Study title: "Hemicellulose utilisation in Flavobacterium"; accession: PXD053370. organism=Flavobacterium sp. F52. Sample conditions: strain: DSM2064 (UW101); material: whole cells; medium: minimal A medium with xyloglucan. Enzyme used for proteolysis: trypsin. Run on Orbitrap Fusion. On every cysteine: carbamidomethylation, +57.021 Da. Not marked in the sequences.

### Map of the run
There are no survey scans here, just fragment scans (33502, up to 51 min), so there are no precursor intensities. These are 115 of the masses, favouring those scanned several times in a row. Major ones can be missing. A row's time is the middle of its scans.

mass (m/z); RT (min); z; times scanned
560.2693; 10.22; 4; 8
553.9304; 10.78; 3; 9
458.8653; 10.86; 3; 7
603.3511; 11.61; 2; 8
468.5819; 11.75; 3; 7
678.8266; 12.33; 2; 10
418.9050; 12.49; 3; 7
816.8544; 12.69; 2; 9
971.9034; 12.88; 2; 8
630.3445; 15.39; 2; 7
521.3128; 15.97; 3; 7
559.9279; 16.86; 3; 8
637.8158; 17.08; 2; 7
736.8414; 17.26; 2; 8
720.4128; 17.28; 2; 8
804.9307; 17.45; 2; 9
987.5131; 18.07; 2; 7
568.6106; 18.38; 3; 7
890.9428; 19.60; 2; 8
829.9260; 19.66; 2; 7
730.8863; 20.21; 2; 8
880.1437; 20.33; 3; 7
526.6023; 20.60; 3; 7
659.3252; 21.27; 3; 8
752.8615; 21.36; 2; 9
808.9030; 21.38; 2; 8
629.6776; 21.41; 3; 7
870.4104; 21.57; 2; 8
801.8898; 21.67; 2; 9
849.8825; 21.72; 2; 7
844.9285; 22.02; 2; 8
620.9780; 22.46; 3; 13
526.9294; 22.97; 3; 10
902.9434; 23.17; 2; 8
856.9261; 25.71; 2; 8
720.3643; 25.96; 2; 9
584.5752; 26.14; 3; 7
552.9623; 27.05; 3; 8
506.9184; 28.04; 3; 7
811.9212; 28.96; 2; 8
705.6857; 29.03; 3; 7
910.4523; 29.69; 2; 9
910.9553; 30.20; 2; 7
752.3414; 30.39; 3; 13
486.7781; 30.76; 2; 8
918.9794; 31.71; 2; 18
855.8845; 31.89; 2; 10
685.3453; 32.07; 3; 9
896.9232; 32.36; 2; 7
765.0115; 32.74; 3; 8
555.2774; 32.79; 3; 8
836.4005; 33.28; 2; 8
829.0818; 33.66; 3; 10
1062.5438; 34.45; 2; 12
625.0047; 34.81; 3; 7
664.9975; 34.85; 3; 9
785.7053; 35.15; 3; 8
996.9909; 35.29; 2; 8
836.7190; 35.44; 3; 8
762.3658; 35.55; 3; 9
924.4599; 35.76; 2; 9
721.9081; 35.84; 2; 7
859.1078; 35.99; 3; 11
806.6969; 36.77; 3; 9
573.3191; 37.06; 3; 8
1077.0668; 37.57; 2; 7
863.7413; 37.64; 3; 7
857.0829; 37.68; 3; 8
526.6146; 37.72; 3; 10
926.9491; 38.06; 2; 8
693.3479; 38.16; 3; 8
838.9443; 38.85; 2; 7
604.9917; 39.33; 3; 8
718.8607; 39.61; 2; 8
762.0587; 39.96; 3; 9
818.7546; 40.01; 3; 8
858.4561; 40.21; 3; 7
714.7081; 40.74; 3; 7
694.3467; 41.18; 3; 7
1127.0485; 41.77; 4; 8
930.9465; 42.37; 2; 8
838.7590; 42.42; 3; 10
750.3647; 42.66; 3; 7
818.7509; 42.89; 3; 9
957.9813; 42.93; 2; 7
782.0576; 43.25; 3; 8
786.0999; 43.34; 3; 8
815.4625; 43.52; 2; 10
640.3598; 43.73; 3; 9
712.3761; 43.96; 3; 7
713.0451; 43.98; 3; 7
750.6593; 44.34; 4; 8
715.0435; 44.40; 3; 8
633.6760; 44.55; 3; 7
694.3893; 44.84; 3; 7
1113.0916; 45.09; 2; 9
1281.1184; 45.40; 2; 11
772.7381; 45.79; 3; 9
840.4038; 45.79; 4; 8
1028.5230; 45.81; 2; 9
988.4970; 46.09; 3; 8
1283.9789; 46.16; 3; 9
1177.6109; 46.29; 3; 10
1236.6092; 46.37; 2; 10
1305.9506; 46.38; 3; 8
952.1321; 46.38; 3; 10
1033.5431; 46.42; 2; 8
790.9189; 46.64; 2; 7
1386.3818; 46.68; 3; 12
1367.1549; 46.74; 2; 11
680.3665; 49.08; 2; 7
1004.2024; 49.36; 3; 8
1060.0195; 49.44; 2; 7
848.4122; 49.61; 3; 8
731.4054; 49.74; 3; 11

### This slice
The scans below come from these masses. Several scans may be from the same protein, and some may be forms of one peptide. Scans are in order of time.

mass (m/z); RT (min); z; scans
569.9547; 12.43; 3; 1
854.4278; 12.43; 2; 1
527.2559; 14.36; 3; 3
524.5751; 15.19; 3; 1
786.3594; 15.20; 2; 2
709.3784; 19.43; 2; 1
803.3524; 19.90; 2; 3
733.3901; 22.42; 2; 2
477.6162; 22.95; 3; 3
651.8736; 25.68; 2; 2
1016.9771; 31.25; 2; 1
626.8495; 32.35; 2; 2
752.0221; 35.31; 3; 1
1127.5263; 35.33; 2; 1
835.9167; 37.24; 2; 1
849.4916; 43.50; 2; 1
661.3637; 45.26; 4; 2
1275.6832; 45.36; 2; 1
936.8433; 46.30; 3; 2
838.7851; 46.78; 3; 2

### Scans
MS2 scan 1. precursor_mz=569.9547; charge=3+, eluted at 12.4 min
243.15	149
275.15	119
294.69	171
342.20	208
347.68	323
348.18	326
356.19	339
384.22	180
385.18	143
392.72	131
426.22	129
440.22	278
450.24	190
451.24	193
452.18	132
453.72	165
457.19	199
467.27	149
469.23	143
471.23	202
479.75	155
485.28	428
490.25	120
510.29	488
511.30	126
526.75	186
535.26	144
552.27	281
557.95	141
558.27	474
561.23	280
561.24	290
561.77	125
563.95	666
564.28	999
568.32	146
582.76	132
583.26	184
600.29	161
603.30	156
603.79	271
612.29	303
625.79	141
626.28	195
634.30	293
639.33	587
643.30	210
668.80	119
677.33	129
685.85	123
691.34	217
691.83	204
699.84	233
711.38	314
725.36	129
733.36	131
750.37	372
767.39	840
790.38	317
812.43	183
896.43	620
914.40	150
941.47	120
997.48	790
Leading candidate: KNKNPETEQESLYK
Probability correct: 0.99
Source protein: N-acetylmuramic acid 6-phosphate etherase (murQ, A0A444W5B4, Flavobacterium anhuiense)
Fragment assignments:
  510.29 y4
  639.33 y5
  767.39 y6
  896.43 y7
  997.48 y8
  612.29 y10(2+)
  733.36 y12(2+)
  790.38 y13(2+)
  243.15 b2
  485.28 b4
  711.38 b6
  356.19 b6(2+)
  812.43 b7
  941.47 b8
  471.23 b8(2+)
  535.26 b9(2+)
  643.30 b11(2+)
  699.84 b12(2+)
  750.37 y6-NH3
  490.25 y8-H2O(2+)
  603.79 y10-NH3(2+)
  467.27 b4-H2O
  347.68 b6-NH3(2+)
  526.75 b9-NH3(2+)
  634.30 b11-H2O(2+)
  691.34 b12-NH3(2+)
  563.95 precursor-H2O(3+)
  564.28 precursor-NH3(3+)
  457.19 internal-PETE

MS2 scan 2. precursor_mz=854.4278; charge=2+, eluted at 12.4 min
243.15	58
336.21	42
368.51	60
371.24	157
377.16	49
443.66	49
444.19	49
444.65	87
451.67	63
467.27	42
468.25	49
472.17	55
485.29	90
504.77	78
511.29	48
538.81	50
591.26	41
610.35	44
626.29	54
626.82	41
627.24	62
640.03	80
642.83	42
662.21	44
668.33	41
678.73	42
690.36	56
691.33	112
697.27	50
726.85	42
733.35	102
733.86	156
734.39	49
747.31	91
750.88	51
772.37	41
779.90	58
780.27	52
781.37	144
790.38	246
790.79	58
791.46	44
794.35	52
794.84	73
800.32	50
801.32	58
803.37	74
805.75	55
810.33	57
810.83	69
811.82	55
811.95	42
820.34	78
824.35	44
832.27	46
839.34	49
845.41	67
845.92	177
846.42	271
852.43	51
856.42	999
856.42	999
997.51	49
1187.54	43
Same neutral mass as scan 1, at another charge and at about the same time. The peaks in common include scan 1's b2, b4, y12(2+) and y13(2+).
Leading candidate: KNKNPETEQESLYK
Probability correct: 0.90
Source protein: N-acetylmuramic acid 6-phosphate etherase (murQ, A0A444W5B4, Flavobacterium anhuiense)
Fragment assignments:
  733.35 y12(2+)
  790.38 y13(2+)
  243.15 b2
  371.24 b3
  485.29 b4
  781.37 b13(2+)
  467.27 b4-H2O
  468.25 b4-NH3
  691.33 b12-NH3(2+)
  772.37 b13-H2O(2+)
  845.41 precursor-H2O(2+)
  845.92 precursor-NH3(2+)
  733.86 y12(2+) 13C
  846.42 precursor-NH3(2+) 13C

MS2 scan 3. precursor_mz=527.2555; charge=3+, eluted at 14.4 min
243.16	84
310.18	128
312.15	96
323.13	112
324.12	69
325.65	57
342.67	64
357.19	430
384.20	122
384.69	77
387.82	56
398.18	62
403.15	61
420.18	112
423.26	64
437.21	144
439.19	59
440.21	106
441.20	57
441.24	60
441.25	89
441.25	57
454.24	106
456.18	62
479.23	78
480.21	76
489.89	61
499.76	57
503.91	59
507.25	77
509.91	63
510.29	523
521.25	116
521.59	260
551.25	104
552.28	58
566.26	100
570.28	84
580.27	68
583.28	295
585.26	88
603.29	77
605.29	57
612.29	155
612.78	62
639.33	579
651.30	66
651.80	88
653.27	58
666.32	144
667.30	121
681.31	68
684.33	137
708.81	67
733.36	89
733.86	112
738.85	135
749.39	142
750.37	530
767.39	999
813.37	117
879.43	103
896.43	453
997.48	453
Against scan 1, the neutral mass is about 128.10 Da lighter. Recurring here: that scan's y4, y5, y6, y7, y8, y10(2+) and y12(2+). Moved by the same mass: that scan's b4 to 357.19 (b3 here), b6 to 583.28 (b5 here), b7 to 684.33 (b6 here), b8 to 813.37 (b7 here).
Leading candidate: NKNPETEQESLYK
Probability correct: 0.99
Source protein: N-acetylmuramic acid 6-phosphate etherase (murQ, A0A444W5B4, Flavobacterium anhuiense)
Fragment assignments:
  310.18 y2
  423.26 y3
  510.29 y4
  639.33 y5
  767.39 y6
  384.20 y6(2+)
  896.43 y7
  997.48 y8
  612.29 y10(2+)
  733.36 y12(2+)
  357.19 b3
  454.24 b4
  583.28 b5
  684.33 b6
  342.67 b6(2+)
  813.37 b7
  749.39 y6-H2O
  750.37 y6-NH3
  440.21 y7-NH3(2+)
  603.29 y10-H2O(2+)
  437.21 b4-NH3
  566.26 b5-NH3
  666.32 b6-H2O
  667.30 b6-NH3
  398.18 b7-H2O(2+)
  708.81 b12-NH3(2+)
  521.25 precursor-H2O(3+)
  521.59 precursor-NH3(3+)
  733.86 y12(2+) 13C

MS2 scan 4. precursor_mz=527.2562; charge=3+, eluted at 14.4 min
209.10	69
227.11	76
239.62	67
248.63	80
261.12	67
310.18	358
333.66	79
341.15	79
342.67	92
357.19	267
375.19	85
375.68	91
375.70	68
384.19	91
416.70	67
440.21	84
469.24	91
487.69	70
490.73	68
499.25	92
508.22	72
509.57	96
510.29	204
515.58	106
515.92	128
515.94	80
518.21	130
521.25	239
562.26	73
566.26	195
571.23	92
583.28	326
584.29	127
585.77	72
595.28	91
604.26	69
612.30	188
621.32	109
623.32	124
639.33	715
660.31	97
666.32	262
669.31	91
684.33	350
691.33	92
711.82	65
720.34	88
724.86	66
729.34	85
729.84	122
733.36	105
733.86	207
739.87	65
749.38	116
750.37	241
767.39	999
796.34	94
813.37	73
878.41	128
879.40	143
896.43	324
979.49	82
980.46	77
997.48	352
Same precursor as scan 3 and at about the same time. Recurring here: that scan's y2, y4, y5, y6, y7, y8, y10(2+) and y12(2+).
Leading candidate: NKNPETEQESLYK
Probability correct: 0.99
Source protein: N-acetylmuramic acid 6-phosphate etherase (murQ, A0A444W5B4, Flavobacterium anhuiense)
Fragment assignments:
  310.18 y2
  510.29 y4
  639.33 y5
  767.39 y6
  896.43 y7
  997.48 y8
  499.25 y8(2+)
  612.30 y10(2+)
  669.31 y11(2+)
  733.36 y12(2+)
  357.19 b3
  583.28 b5
  684.33 b6
  342.67 b6(2+)
  813.37 b7
  621.32 y5-H2O
  749.38 y6-H2O
  750.37 y6-NH3
  375.19 y6-H2O(2+)
  375.68 y6-NH3(2+)
  878.41 y7-H2O
  879.40 y7-NH3
  440.21 y7-NH3(2+)
  979.49 y8-H2O
  980.46 y8-NH3
  490.73 y8-NH3(2+)
  660.31 y11-H2O(2+)
  724.86 y12-NH3(2+)
  566.26 b5-NH3
  666.32 b6-H2O
  333.66 b6-H2O(2+)
  796.34 b7-NH3
  521.25 precursor-H2O(3+)
  469.24 internal-KNPE

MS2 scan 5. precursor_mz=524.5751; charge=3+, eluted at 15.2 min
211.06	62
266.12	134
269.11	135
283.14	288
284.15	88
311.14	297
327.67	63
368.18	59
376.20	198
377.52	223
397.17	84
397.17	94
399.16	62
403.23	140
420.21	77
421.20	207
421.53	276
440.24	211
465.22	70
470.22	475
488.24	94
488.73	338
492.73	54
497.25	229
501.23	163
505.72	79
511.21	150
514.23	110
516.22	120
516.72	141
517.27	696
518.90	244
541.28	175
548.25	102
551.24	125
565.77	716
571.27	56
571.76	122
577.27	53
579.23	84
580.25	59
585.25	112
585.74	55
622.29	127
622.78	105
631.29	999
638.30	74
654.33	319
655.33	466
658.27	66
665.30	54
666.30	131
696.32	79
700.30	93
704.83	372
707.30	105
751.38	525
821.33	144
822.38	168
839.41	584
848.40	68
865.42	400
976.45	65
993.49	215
Leading candidate: YFMHQNPHNLDR
Probability correct: 0.99
Fragment assignments:
  403.23 y3
  517.27 y4
  654.33 y5
  327.67 y5(2+)
  751.38 y6
  376.20 y6(2+)
  865.42 y7
  993.49 y8
  497.25 y8(2+)
  565.77 y9(2+)
  377.52 y9(3+)
  631.29 y10(2+)
  704.83 y11(2+)
  470.22 y11(3+)
  311.14 b2
  579.23 b4
  707.30 b5
  821.33 b6
  585.25 b9(2+)
  848.40 y7-NH3
  976.45 y8-NH3
  488.24 y8-H2O(2+)
  488.73 y8-NH3(2+)
  622.29 y10-H2O(2+)
  622.78 y10-NH3(2+)
  696.32 y11-NH3(2+)
  283.14 a2
  551.24 a4
  518.90 precursor-NH3(3+)
  266.12 internal-HQ
  397.17 internal-MHQ
  511.21 internal-MHQN

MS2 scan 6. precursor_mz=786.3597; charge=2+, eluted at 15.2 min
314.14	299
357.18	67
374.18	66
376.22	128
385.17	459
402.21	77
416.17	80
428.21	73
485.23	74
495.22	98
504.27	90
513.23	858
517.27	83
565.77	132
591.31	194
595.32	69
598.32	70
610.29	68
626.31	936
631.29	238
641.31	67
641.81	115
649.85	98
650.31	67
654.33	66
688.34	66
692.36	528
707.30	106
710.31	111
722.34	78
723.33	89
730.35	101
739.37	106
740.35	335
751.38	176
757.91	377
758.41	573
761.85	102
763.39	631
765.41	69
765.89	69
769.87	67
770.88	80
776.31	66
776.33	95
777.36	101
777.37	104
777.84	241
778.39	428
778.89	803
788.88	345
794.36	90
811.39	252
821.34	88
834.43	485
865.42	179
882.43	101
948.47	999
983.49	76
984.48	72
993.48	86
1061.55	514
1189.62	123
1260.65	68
Same neutral mass as scan 5, at another charge and at about the same time. Shared peaks include scan 5's b6, y4, y5, y6, y7, y8, y9(2+) and y10(2+).
Leading candidate: YFMHQNPHNLDR
Probability correct: 0.90
Fragment assignments:
  517.27 y4
  654.33 y5
  751.38 y6
  865.42 y7
  993.48 y8
  565.77 y9(2+)
  631.29 y10(2+)
  707.30 b5
  821.34 b6
  777.36 precursor-H2O(2+)
  777.84 precursor-NH3(2+)

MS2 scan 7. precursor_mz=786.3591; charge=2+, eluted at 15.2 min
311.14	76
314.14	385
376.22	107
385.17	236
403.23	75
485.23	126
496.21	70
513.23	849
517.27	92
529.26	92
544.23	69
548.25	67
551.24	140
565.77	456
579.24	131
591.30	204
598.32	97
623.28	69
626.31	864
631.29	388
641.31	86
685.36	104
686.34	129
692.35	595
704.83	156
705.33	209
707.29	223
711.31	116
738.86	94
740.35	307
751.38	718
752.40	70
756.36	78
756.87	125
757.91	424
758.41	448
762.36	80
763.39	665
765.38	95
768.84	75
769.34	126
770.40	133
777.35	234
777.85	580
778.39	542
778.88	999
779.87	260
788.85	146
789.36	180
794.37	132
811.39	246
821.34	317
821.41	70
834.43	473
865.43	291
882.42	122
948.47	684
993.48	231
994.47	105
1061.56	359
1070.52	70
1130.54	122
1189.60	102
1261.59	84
Same neutral mass as scan 5, at another charge and at about the same time. The peaks in common include scan 5's y3, y4, y6, y7, y8, y9(2+), y10(2+) and y11(2+).
Leading candidate: YFMHQNPHNLDR
Probability correct: 0.99
Fragment assignments:
  403.23 y3
  517.27 y4
  751.38 y6
  865.43 y7
  993.48 y8
  1130.54 y9
  565.77 y9(2+)
  1261.59 y10
  631.29 y10(2+)
  704.83 y11(2+)
  311.14 b2
  579.24 b4
  707.29 b5
  821.34 b6
  551.24 a4
  777.35 precursor-H2O(2+)
  777.85 precursor-NH3(2+)
  544.23 internal-FMHQ
  705.33 y11(2+) 13C

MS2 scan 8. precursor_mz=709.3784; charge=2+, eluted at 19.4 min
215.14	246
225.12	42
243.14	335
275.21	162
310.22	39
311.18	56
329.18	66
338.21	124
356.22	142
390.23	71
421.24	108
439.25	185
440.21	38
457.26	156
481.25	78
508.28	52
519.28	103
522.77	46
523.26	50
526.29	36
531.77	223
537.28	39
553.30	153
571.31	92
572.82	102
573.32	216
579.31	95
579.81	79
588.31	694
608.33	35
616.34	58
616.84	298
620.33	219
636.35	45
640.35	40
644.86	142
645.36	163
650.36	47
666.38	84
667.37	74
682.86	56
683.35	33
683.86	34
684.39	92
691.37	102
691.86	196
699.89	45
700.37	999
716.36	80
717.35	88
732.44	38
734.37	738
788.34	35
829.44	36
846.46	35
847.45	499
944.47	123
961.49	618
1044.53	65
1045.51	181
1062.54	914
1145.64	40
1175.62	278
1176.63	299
Leading candidate: ELLTNINTEDKK
Probability correct: 0.99
Source protein: N-acetylmuramic acid 6-phosphate etherase (murQ, A0A444W5B4, Flavobacterium anhuiense)
Fragment assignments:
  275.21 y2
  390.23 y3
  519.28 y4
  620.33 y5
  734.37 y6
  847.45 y7
  961.49 y8
  481.25 y8(2+)
  1062.54 y9
  531.77 y9(2+)
  1175.62 y10
  588.31 y10(2+)
  644.86 y11(2+)
  243.14 b2
  356.22 b3
  457.26 b4
  571.31 b5
  684.39 b6
  716.36 y6-H2O
  829.44 y7-H2O
  944.47 y8-NH3
  1044.53 y9-H2O
  1045.51 y9-NH3
  522.77 y9-H2O(2+)
  523.26 y9-NH3(2+)
  579.31 y10-H2O(2+)
  579.81 y10-NH3(2+)
  636.35 y11-NH3(2+)
  225.12 b2-H2O
  338.21 b3-H2O
  439.25 b4-H2O
  553.30 b5-H2O
  666.38 b6-H2O
  215.14 a2
  700.37 precursor-H2O(2+)
  329.18 internal-LTN
  645.36 y11(2+) 13C
  1176.63 y10 13C

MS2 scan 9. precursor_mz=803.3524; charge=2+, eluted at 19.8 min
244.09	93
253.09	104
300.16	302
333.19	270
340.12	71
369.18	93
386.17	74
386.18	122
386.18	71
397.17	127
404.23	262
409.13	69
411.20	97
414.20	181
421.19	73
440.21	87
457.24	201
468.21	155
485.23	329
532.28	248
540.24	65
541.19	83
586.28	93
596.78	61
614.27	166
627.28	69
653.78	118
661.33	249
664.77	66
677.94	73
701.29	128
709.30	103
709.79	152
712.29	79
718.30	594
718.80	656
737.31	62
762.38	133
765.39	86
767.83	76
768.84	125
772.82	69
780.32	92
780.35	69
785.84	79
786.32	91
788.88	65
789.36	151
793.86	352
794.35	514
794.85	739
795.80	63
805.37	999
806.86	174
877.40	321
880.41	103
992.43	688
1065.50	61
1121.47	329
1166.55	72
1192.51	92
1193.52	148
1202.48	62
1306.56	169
Leading candidate: AVENAEDDTEQAWK
Probability correct: 0.99
Source protein: N-acetylmuramic acid 6-phosphate etherase (murQ, A0A444W5B4, Flavobacterium anhuiense)
Fragment assignments:
  333.19 y2
  404.23 y3
  532.28 y4
  661.33 y5
  762.38 y6
  877.40 y7
  992.43 y8
  1121.47 y9
  1192.51 y10
  1306.56 y11
  653.78 y11(2+)
  718.30 y12(2+)
  767.83 y13(2+)
  300.16 b3
  414.20 b4
  485.23 b5
  614.27 b6
  1202.48 b11
  709.30 y12-H2O(2+)
  709.79 y12-NH3(2+)
  397.17 b4-NH3
  468.21 b5-NH3
  712.29 b7-NH3
  457.24 a5
  586.28 a6
  794.35 precursor-H2O(2+)
  794.85 precursor-NH3(2+)
  244.09 internal-EN
  386.18 internal-QAW
  718.80 y12(2+) 13C

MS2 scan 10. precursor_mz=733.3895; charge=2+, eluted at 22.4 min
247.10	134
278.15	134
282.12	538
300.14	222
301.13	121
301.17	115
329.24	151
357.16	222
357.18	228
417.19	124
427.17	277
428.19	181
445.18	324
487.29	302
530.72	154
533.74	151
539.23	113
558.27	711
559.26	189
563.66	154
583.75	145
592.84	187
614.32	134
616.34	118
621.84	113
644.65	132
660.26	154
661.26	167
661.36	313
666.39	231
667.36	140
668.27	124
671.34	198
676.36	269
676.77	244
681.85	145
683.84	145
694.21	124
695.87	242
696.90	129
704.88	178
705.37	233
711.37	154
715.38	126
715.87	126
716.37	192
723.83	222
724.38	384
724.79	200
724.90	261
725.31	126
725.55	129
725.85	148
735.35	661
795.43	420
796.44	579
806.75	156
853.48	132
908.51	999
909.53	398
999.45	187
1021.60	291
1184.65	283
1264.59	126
Leading candidate: GSHYLIETVYKR
Probability correct: 0.99
Source protein: ABC transporter-like protein (fbpC2, A0A1G5JDT3, Flavobacterium anhuiense)
Fragment assignments:
  666.39 y5
  795.43 y6
  908.51 y7
  1021.60 y8
  1184.65 y9
  592.84 y9(2+)
  661.36 y10(2+)
  704.88 y11(2+)
  282.12 b3
  445.18 b4
  558.27 b5
  671.34 b6
  695.87 y11-H2O(2+)
  427.17 b4-H2O
  417.19 a4
  724.38 precursor-H2O(2+)
  705.37 y11(2+) 13C

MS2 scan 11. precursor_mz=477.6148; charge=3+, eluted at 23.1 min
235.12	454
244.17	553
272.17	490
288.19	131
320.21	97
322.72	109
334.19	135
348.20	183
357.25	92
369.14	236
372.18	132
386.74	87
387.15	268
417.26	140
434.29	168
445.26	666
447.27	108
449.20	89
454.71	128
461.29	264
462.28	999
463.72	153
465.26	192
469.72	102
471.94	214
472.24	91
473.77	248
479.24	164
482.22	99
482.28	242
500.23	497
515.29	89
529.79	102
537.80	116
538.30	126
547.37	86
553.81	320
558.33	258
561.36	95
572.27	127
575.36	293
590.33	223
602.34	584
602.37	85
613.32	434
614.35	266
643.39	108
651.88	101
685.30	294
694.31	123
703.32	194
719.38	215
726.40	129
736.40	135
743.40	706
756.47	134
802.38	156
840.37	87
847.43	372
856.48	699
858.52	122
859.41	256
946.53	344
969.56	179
Leading candidate: KVPHIIEEQIPK
Probability correct: 0.99
Source protein: N-acetylmuramic acid 6-phosphate etherase (murQ, A0A444W5B4, Flavobacterium anhuiense)
Fragment assignments:
  244.17 y2
  357.25 y3
  614.35 y5
  743.40 y6
  856.48 y7
  969.56 y8
  553.81 y9(2+)
  602.34 y10(2+)
  651.88 y11(2+)
  462.28 b4
  575.36 b5
  288.19 b5(2+)
  946.53 b8
  473.77 b8(2+)
  537.80 b9(2+)
  445.26 b4-NH3
  558.33 b5-NH3
  465.26 b8-NH3(2+)
  434.29 a4
  547.37 a5
  471.94 precursor-NH3(3+)
  235.12 internal-PH
  334.19 internal-VPH
  348.20 internal-PHI
  369.14 internal-EEQ-H2O
  372.18 internal-IEE
  387.15 internal-EEQ
  447.27 internal-VPHI
  461.29 internal-PHII
  500.23 internal-IEEQ
  590.33 internal-PHIIE
  719.38 internal-PHIIEE
  538.30 b9(2+) 13C

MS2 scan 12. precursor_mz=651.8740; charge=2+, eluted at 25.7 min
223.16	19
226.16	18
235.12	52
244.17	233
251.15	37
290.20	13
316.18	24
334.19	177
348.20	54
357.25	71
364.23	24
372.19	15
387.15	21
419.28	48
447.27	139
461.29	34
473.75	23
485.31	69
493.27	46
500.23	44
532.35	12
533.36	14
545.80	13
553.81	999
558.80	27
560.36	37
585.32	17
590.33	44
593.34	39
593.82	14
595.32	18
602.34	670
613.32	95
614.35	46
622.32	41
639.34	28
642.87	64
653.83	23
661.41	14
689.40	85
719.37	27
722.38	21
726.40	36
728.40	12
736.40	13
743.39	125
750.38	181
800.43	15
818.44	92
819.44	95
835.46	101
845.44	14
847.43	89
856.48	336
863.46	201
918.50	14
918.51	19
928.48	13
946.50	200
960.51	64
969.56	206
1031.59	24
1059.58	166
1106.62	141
Against scan 11, the neutral mass is about 128.09 Da lighter. The peaks in common include that scan's y2, y3, y5, y6, y7, y8, y9(2+) and y10(2+). Shifted by that mass, divided by the ion's charge: scan 11's b4 to 334.19 (b3 here), b5 to 447.27 (b4 here), b8 to 818.44 (b7 here), b9(2+) to 473.75 (b8(2+) here).
Leading candidate: VPHIIEEQIPK
Probability correct: 0.99
Source protein: N-acetylmuramic acid 6-phosphate etherase (murQ, A0A444W5B4, Flavobacterium anhuiense)
Fragment assignments:
  244.17 y2
  357.25 y3
  485.31 y4
  614.35 y5
  743.39 y6
  856.48 y7
  969.56 y8
  1106.62 y9
  553.81 y9(2+)
  602.34 y10(2+)
  334.19 b3
  447.27 b4
  560.36 b5
  689.40 b6
  818.44 b7
  946.50 b8
  473.75 b8(2+)
  1059.58 b9
  593.34 y10-H2O(2+)
  593.82 y10-NH3(2+)
  316.18 b3-H2O
  800.43 b7-H2O
  928.48 b8-H2O
  419.28 a4
  918.50 a8
  1031.59 a9
  642.87 precursor-H2O(2+)
  223.16 internal-HI-CO
  235.12 internal-PH
  251.15 internal-HI
  348.20 internal-PHI
  364.23 internal-HII
  387.15 internal-EEQ
  461.29 internal-PHII
  493.27 internal-HIIE
  500.23 internal-IEEQ
  590.33 internal-PHIIE
  719.37 internal-PHIIEE
  819.44 b7 13C

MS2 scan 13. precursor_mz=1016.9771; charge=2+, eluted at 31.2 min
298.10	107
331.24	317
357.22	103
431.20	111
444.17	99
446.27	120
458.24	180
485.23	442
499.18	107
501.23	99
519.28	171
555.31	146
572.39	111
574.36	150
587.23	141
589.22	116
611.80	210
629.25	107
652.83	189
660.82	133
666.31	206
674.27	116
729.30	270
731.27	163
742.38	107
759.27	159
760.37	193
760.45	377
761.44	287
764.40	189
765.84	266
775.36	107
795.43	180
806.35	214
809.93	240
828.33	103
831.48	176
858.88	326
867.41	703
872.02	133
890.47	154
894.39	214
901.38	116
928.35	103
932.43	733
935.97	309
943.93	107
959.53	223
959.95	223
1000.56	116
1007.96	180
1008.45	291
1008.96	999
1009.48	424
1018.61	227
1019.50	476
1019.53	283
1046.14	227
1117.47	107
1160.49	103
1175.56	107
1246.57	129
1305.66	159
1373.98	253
Against scan 9, the neutral mass is about 427.25 Da heavier. The peaks in common include scan 9's b5. Moved by the same mass, divided by the ion's charge: that scan's y2 to 760.45 (y6 here), y3 to 831.48 (y7 here), y4 to 959.53 (y8 here), y11(2+) to 867.41 (y15(2+) here).
Leading candidate: AVENAEDDTEQAWKDLAK
Probability correct: 0.99
Source protein: N-acetylmuramic acid 6-phosphate etherase (murQ, A0A444W5B4, Flavobacterium anhuiense)
Fragment assignments:
  331.24 y3
  446.27 y4
  574.36 y5
  760.45 y6
  831.48 y7
  959.53 y8
  652.83 y11(2+)
  867.41 y15(2+)
  485.23 b5
  729.30 b7
  943.93 b17(2+)
  765.84 y13-H2O(2+)
  858.88 y15-NH3(2+)
  928.35 b9-NH3
  1007.96 precursor-H2O(2+)
  1008.45 precursor-NH3(2+)
  444.17 internal-ENAE

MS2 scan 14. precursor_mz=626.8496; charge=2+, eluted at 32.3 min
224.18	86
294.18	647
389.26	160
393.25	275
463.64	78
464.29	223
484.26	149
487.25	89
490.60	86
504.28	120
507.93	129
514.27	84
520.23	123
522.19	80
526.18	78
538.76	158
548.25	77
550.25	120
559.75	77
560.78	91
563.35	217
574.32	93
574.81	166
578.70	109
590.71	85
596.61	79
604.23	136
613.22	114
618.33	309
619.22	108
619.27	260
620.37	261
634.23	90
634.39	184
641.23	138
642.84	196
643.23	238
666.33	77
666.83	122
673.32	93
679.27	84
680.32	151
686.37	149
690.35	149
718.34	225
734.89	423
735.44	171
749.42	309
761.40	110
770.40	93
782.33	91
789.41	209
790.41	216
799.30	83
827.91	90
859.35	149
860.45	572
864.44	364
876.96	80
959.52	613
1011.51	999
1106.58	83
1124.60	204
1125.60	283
Leading candidate: KLFDEGVAVFK
Probability correct: 0.99
Fragment assignments:
  294.18 y2
  393.25 y3
  464.29 y4
  563.35 y5
  620.37 y6
  749.42 y7
  864.44 y8
  1011.51 y9
  1124.60 y10
  389.26 b3
  504.28 b4
  690.35 b6
  789.41 b7
  860.45 b8
  959.52 b9
  1106.58 b10
  487.25 b4-NH3
  673.32 b6-NH3
  618.33 precursor-NH3(2+)
  1125.60 y10 13C

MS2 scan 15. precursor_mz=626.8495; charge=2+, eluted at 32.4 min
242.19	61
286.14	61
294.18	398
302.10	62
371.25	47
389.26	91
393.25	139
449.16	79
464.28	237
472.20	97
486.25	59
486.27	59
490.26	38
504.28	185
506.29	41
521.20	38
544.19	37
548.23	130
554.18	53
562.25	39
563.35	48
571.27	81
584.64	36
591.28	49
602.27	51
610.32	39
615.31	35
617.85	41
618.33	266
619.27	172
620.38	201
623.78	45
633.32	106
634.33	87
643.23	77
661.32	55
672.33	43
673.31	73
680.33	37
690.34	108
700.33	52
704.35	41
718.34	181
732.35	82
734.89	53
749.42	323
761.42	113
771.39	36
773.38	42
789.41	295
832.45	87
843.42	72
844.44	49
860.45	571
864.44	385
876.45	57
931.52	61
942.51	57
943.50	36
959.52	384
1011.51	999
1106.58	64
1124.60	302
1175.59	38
Same precursor as scan 14 and at about the same time. The peaks in common include scan 14's y3, y4, y5, y6, y7, y8, y9 and y10.
Leading candidate: KLFDEGVAVFK
Probability correct: 0.99
Fragment assignments:
  294.18 y2
  393.25 y3
  464.28 y4
  563.35 y5
  620.38 y6
  749.42 y7
  864.44 y8
  1011.51 y9
  1124.60 y10
  242.19 b2
  389.26 b3
  504.28 b4
  633.32 b5
  690.34 b6
  789.41 b7
  860.45 b8
  959.52 b9
  1106.58 b10
  371.25 b3-H2O
  486.27 b4-H2O
  615.31 b5-H2O
  672.33 b6-H2O
  673.31 b6-NH3
  843.42 b8-NH3
  761.42 a7
  931.52 a9
  617.85 precursor-H2O(2+)
  618.33 precursor-NH3(2+)
  302.10 internal-DEG
  449.16 internal-FDEG

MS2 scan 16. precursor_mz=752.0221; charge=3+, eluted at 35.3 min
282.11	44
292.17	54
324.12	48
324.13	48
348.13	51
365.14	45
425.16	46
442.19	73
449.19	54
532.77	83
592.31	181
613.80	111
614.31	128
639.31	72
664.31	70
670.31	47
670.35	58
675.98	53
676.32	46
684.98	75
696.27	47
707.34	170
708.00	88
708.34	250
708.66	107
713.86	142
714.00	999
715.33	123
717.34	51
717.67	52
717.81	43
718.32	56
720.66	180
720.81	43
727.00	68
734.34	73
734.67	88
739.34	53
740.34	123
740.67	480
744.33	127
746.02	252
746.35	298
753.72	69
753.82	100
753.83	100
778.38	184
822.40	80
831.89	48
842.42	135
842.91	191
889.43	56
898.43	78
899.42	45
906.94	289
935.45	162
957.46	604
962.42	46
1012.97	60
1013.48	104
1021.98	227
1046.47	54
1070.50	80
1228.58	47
Leading candidate: NPETEQESLYKDLDQMSVK
Probability correct: 0.99
Source protein: N-acetylmuramic acid 6-phosphate etherase (murQ, A0A444W5B4, Flavobacterium anhuiense)
Fragment assignments:
  592.31 y5
  707.34 y6
  935.45 y8
  613.80 y10(2+)
  670.35 y11(2+)
  713.86 y12(2+)
  778.38 y13(2+)
  842.42 y14(2+)
  906.94 y15(2+)
  957.46 y16(2+)
  1021.98 y17(2+)
  1070.50 y18(2+)
  714.00 y18(3+)
  442.19 b4
  717.81 b12(2+)
  831.89 b14(2+)
  898.43 y15-NH3(2+)
  1012.97 y17-H2O(2+)
  1013.48 y17-NH3(2+)
  324.12 b3-NH3
  425.16 b4-NH3
  746.02 precursor-H2O(3+)
  746.35 precursor-NH3(3+)
  292.17 internal-YK
  614.31 y10(2+) 13C
  718.32 b12(2+) 13C
  842.91 y14(2+) 13C

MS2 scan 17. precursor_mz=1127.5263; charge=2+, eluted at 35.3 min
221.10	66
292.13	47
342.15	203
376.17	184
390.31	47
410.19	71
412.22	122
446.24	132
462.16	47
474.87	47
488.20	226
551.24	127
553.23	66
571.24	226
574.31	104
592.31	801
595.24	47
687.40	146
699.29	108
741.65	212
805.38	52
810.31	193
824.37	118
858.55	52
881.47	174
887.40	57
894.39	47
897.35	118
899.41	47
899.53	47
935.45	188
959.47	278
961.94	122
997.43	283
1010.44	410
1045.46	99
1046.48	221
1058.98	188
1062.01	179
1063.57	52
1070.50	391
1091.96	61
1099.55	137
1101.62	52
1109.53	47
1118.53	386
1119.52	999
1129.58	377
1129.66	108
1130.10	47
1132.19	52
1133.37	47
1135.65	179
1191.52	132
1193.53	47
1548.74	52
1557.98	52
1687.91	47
Same neutral mass as scan 16, in a different charge state and at about the same time. Recurring here: that scan's y5, y8 and y18(2+).
Leading candidate: NPETEQESLYKDLDQMSVK
Probability correct: 0.90
Source protein: N-acetylmuramic acid 6-phosphate etherase (murQ, A0A444W5B4, Flavobacterium anhuiense)
Fragment assignments:
  592.31 y5
  935.45 y8
  1063.57 y9
  1070.50 y18(2+)
  571.24 b5
  699.29 b6
  1191.52 b10
  446.24 y4-H2O
  574.31 y5-H2O
  1062.01 y18-NH3(2+)
  553.23 b5-H2O
  810.31 b7-H2O
  897.35 b8-H2O
  1010.44 b9-H2O
  887.40 b15-NH3(2+)
  1045.46 b18-H2O(2+)
  1118.53 precursor-H2O(2+)
  462.16 internal-DQMS
  488.20 internal-ETEQ

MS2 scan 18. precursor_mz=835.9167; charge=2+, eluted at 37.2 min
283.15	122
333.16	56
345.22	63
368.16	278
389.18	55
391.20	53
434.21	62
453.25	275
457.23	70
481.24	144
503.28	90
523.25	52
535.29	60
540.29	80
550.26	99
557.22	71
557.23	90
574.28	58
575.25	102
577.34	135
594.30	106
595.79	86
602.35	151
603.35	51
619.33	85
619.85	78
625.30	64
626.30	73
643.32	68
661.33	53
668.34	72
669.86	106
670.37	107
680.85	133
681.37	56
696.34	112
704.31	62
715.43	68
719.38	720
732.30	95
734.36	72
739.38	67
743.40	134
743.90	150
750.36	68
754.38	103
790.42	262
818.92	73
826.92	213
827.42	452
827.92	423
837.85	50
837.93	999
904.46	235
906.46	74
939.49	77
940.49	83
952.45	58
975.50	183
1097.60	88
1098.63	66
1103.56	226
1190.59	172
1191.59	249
Leading candidate: YFGLSGAANAPYNLGR
Probability correct: 0.99
Fragment assignments:
  345.22 y3
  719.38 y6
  790.42 y7
  904.46 y8
  975.50 y9
  1103.56 y11
  1190.59 y12
  595.79 y12(2+)
  680.85 y14(2+)
  754.38 y15(2+)
  368.16 b3
  481.24 b4
  625.30 b6
  696.34 b7
  952.45 b10
  550.26 b5-H2O
  283.15 a2
  453.25 a4
  668.34 a7
  1191.59 y12 13C

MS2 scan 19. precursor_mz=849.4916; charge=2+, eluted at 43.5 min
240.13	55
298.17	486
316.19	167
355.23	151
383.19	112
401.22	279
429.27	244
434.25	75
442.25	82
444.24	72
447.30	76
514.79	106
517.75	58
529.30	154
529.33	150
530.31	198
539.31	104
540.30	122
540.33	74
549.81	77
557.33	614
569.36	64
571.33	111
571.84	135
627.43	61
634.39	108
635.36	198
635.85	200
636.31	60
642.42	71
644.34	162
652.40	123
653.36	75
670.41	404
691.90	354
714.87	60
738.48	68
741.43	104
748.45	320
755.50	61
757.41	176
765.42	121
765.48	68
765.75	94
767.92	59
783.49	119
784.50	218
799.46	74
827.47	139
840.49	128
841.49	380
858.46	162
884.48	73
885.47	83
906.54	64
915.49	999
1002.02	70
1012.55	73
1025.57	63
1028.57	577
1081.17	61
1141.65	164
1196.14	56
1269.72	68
Leading candidate: TTLLQILGTLDKPER
Probability correct: 0.99
Fragment assignments:
  401.22 y3
  529.30 y4
  644.34 y5
  757.41 y6
  858.46 y7
  915.49 y8
  1028.57 y9
  514.79 y9(2+)
  1141.65 y10
  571.33 y10(2+)
  1269.72 y11
  635.36 y11(2+)
  691.90 y12(2+)
  748.45 y13(2+)
  316.19 b3
  429.27 b4
  557.33 b5
  670.41 b6
  783.49 b7
  298.17 b3-H2O
  539.31 b5-H2O
  540.30 b5-NH3
  652.40 b6-H2O
  765.48 b7-H2O
  529.33 a5
  755.50 a7
  840.49 precursor-H2O(2+)
  355.23 internal-LLQ

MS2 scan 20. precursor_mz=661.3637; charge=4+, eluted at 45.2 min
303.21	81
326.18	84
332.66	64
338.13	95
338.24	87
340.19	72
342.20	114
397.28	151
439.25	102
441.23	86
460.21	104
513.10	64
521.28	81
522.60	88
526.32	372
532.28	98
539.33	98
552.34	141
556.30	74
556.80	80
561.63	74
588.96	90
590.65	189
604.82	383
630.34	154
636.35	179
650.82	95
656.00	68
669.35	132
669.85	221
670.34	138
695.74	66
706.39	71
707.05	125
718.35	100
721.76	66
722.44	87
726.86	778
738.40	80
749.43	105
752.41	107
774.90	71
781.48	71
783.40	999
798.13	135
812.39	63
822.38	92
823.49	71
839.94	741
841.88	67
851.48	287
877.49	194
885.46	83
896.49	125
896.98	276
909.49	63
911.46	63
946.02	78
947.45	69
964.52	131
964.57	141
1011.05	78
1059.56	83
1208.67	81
Leading candidate: VLALEPEVILLDEPFSQIDAFRK
Probability correct: 0.99
Source protein: ABC transporter-like protein (fbpC2, A0A1G5JDT3, Flavobacterium anhuiense)
Fragment assignments:
  303.21 y2
  636.35 y5
  749.43 y6
  877.49 y7
  439.25 y7(2+)
  964.52 y8
  556.30 y9(2+)
  604.82 y10(2+)
  669.35 y11(2+)
  726.86 y12(2+)
  783.40 y13(2+)
  522.60 y13(3+)
  839.94 y14(2+)
  896.49 y15(2+)
  946.02 y16(2+)
  706.39 y18(3+)
  397.28 b4
  526.32 b5
  752.41 b7
  851.48 b8
  964.57 b9
  718.35 y12-NH3(2+)
  823.49 a8
  340.19 internal-LEP
  460.21 internal-PFSQ
  552.34 internal-PEVIL
  556.80 y9(2+) 13C

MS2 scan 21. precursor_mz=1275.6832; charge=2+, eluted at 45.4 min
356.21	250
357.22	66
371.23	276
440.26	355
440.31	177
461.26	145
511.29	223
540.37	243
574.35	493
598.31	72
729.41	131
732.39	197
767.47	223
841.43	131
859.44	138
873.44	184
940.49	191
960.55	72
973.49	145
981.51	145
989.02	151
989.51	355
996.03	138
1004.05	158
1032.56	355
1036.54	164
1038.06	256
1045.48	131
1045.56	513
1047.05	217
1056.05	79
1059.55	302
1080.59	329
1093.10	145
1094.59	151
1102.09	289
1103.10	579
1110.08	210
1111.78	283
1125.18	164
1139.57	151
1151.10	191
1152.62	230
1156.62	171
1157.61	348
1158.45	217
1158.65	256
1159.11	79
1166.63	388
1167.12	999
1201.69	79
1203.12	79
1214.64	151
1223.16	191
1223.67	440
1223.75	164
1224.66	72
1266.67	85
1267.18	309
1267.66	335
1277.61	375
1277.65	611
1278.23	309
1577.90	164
Leading candidate: ITTVNSIEDLASLDKYNVLLEIS
Probability correct: 0.90
Fragment assignments:
  461.26 y4
  574.35 y5
  1577.90 y14
  729.41 b7
  973.49 b9
  1157.61 b11
  989.02 b18(2+)
  1045.56 b19(2+)
  1102.09 b20(2+)
  1166.63 b21(2+)
  1223.16 b22(2+)
  1059.55 y19-H2O(2+)
  511.29 b5-H2O
  598.31 b6-H2O
  841.43 b8-NH3
  1139.57 b11-H2O
  873.44 b16-H2O(2+)
  1036.54 b19-H2O(2+)
  1093.10 b20-H2O(2+)
  1214.64 b22-NH3(2+)
  1266.67 precursor-H2O(2+)
  1267.18 precursor-NH3(2+)
  989.51 b18(2+) 13C

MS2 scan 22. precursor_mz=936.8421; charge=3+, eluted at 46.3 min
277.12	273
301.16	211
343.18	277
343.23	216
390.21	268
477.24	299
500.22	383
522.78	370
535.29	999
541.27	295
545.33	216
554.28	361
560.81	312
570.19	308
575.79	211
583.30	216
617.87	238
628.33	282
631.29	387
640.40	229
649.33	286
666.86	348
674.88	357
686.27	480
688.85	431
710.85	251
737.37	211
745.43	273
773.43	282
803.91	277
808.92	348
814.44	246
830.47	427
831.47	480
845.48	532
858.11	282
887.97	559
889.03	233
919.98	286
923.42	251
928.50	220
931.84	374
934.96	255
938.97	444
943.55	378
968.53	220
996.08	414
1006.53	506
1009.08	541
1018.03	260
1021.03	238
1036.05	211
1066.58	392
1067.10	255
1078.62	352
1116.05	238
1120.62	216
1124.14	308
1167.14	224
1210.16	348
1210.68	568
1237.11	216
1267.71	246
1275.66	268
Leading candidate: FEISSLDMIIGIAASGNTPYVLGALKK
Probability correct: 0.90
Source protein: N-acetylmuramic acid 6-phosphate etherase (murQ, A0A444W5B4, Flavobacterium anhuiense)
Fragment assignments:
  545.33 y10(2+)
  745.43 y15(2+)
  830.47 y17(2+)
  943.55 y19(2+)
  1009.08 y20(2+)
  1066.58 y21(2+)
  1210.16 y24(2+)
  277.12 b2
  390.21 b3
  923.42 b8

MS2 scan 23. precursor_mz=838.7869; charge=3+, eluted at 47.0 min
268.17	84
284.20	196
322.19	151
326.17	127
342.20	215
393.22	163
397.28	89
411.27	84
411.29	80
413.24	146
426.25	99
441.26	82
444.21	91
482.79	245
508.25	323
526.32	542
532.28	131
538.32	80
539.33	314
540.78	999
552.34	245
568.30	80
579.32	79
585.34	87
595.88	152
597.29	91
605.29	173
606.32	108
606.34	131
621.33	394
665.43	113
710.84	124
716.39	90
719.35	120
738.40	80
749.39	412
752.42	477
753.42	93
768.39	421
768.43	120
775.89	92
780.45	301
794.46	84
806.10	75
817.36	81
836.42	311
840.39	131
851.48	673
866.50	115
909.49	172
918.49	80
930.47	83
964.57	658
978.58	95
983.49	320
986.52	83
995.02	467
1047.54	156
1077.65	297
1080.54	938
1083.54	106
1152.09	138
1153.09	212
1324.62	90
Compared with scan 20, this peptide measures about 128.09 Da lighter. Recurring here: scan 20's b4, b5, b7, b8 and b9. Shifted by that mass, divided by the ion's charge: scan 20's y5 to 508.25 (y4 here), y6 to 621.33 (y5 here), y7 to 749.39 (y6 here), y8 to 836.42 (y7 here), y10(2+) to 540.78 (y9(2+) here).
Leading candidate: VLALEPEVILLDEPFSQIDAFR
Probability correct: 0.99
Source protein: ABC transporter-like protein (fbpC2, A0A1G5JDT3, Flavobacterium anhuiense)
Fragment assignments:
  322.19 y2
  393.22 y3
  508.25 y4
  621.33 y5
  749.39 y6
  836.42 y7
  983.49 y8
  1080.54 y9
  540.78 y9(2+)
  605.29 y10(2+)
  1324.62 y11
  719.35 y12(2+)
  775.89 y13(2+)
  995.02 y17(2+)
  284.20 b3
  397.28 b4
  526.32 b5
  752.42 b7
  851.48 b8
  964.57 b9
  1077.65 b10
  710.84 y12-NH3(2+)
  342.20 internal-EVI
  444.21 internal-SQID
  552.34 internal-PEVIL

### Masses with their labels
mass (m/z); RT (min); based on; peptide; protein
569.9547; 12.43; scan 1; KNKNPETEQESLYK; murQ
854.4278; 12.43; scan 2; KNKNPETEQESLYK; murQ
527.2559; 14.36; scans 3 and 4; NKNPETEQESLYK; murQ
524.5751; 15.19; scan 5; YFMHQNPHNLDR; -
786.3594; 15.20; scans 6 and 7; YFMHQNPHNLDR; -
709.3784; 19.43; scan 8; ELLTNINTEDKK; murQ
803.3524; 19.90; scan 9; AVENAEDDTEQAWK; murQ
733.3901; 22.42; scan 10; GSHYLIETVYKR; fbpC2
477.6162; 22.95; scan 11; KVPHIIEEQIPK; murQ
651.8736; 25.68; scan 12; VPHIIEEQIPK; murQ
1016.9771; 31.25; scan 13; AVENAEDDTEQAWKDLAK; murQ
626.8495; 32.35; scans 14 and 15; KLFDEGVAVFK; -
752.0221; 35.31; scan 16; NPETEQESLYKDLDQMSVK; murQ
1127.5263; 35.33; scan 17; NPETEQESLYKDLDQMSVK; murQ
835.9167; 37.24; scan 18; YFGLSGAANAPYNLGR; -
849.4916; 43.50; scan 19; TTLLQILGTLDKPER; -
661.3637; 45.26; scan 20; VLALEPEVILLDEPFSQIDAFRK; fbpC2
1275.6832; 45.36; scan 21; ITTVNSIEDLASLDKYNVLLEIS; -
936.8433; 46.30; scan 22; FEISSLDMIIGIAASGNTPYVLGALKK; murQ
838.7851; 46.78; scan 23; VLALEPEVILLDEPFSQIDAFR; fbpC2

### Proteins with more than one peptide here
- Scans 1, 2, 3, 4, 8, 9, 11, 12, 13, 16, 17 and 22: 9 peptides of N-acetylmuramic acid 6-phosphate etherase (murQ, A0A444W5B4, Flavobacterium anhuiense). These scans cover residues 2-46 and 108-152 of its 275 residues.
- Scans 10, 20 and 23: 3 peptides of ABC transporter-like protein (fbpC2, A0A1G5JDT3, Flavobacterium anhuiense). These scans cover residues 147-169 and 281-292 of its 316 residues.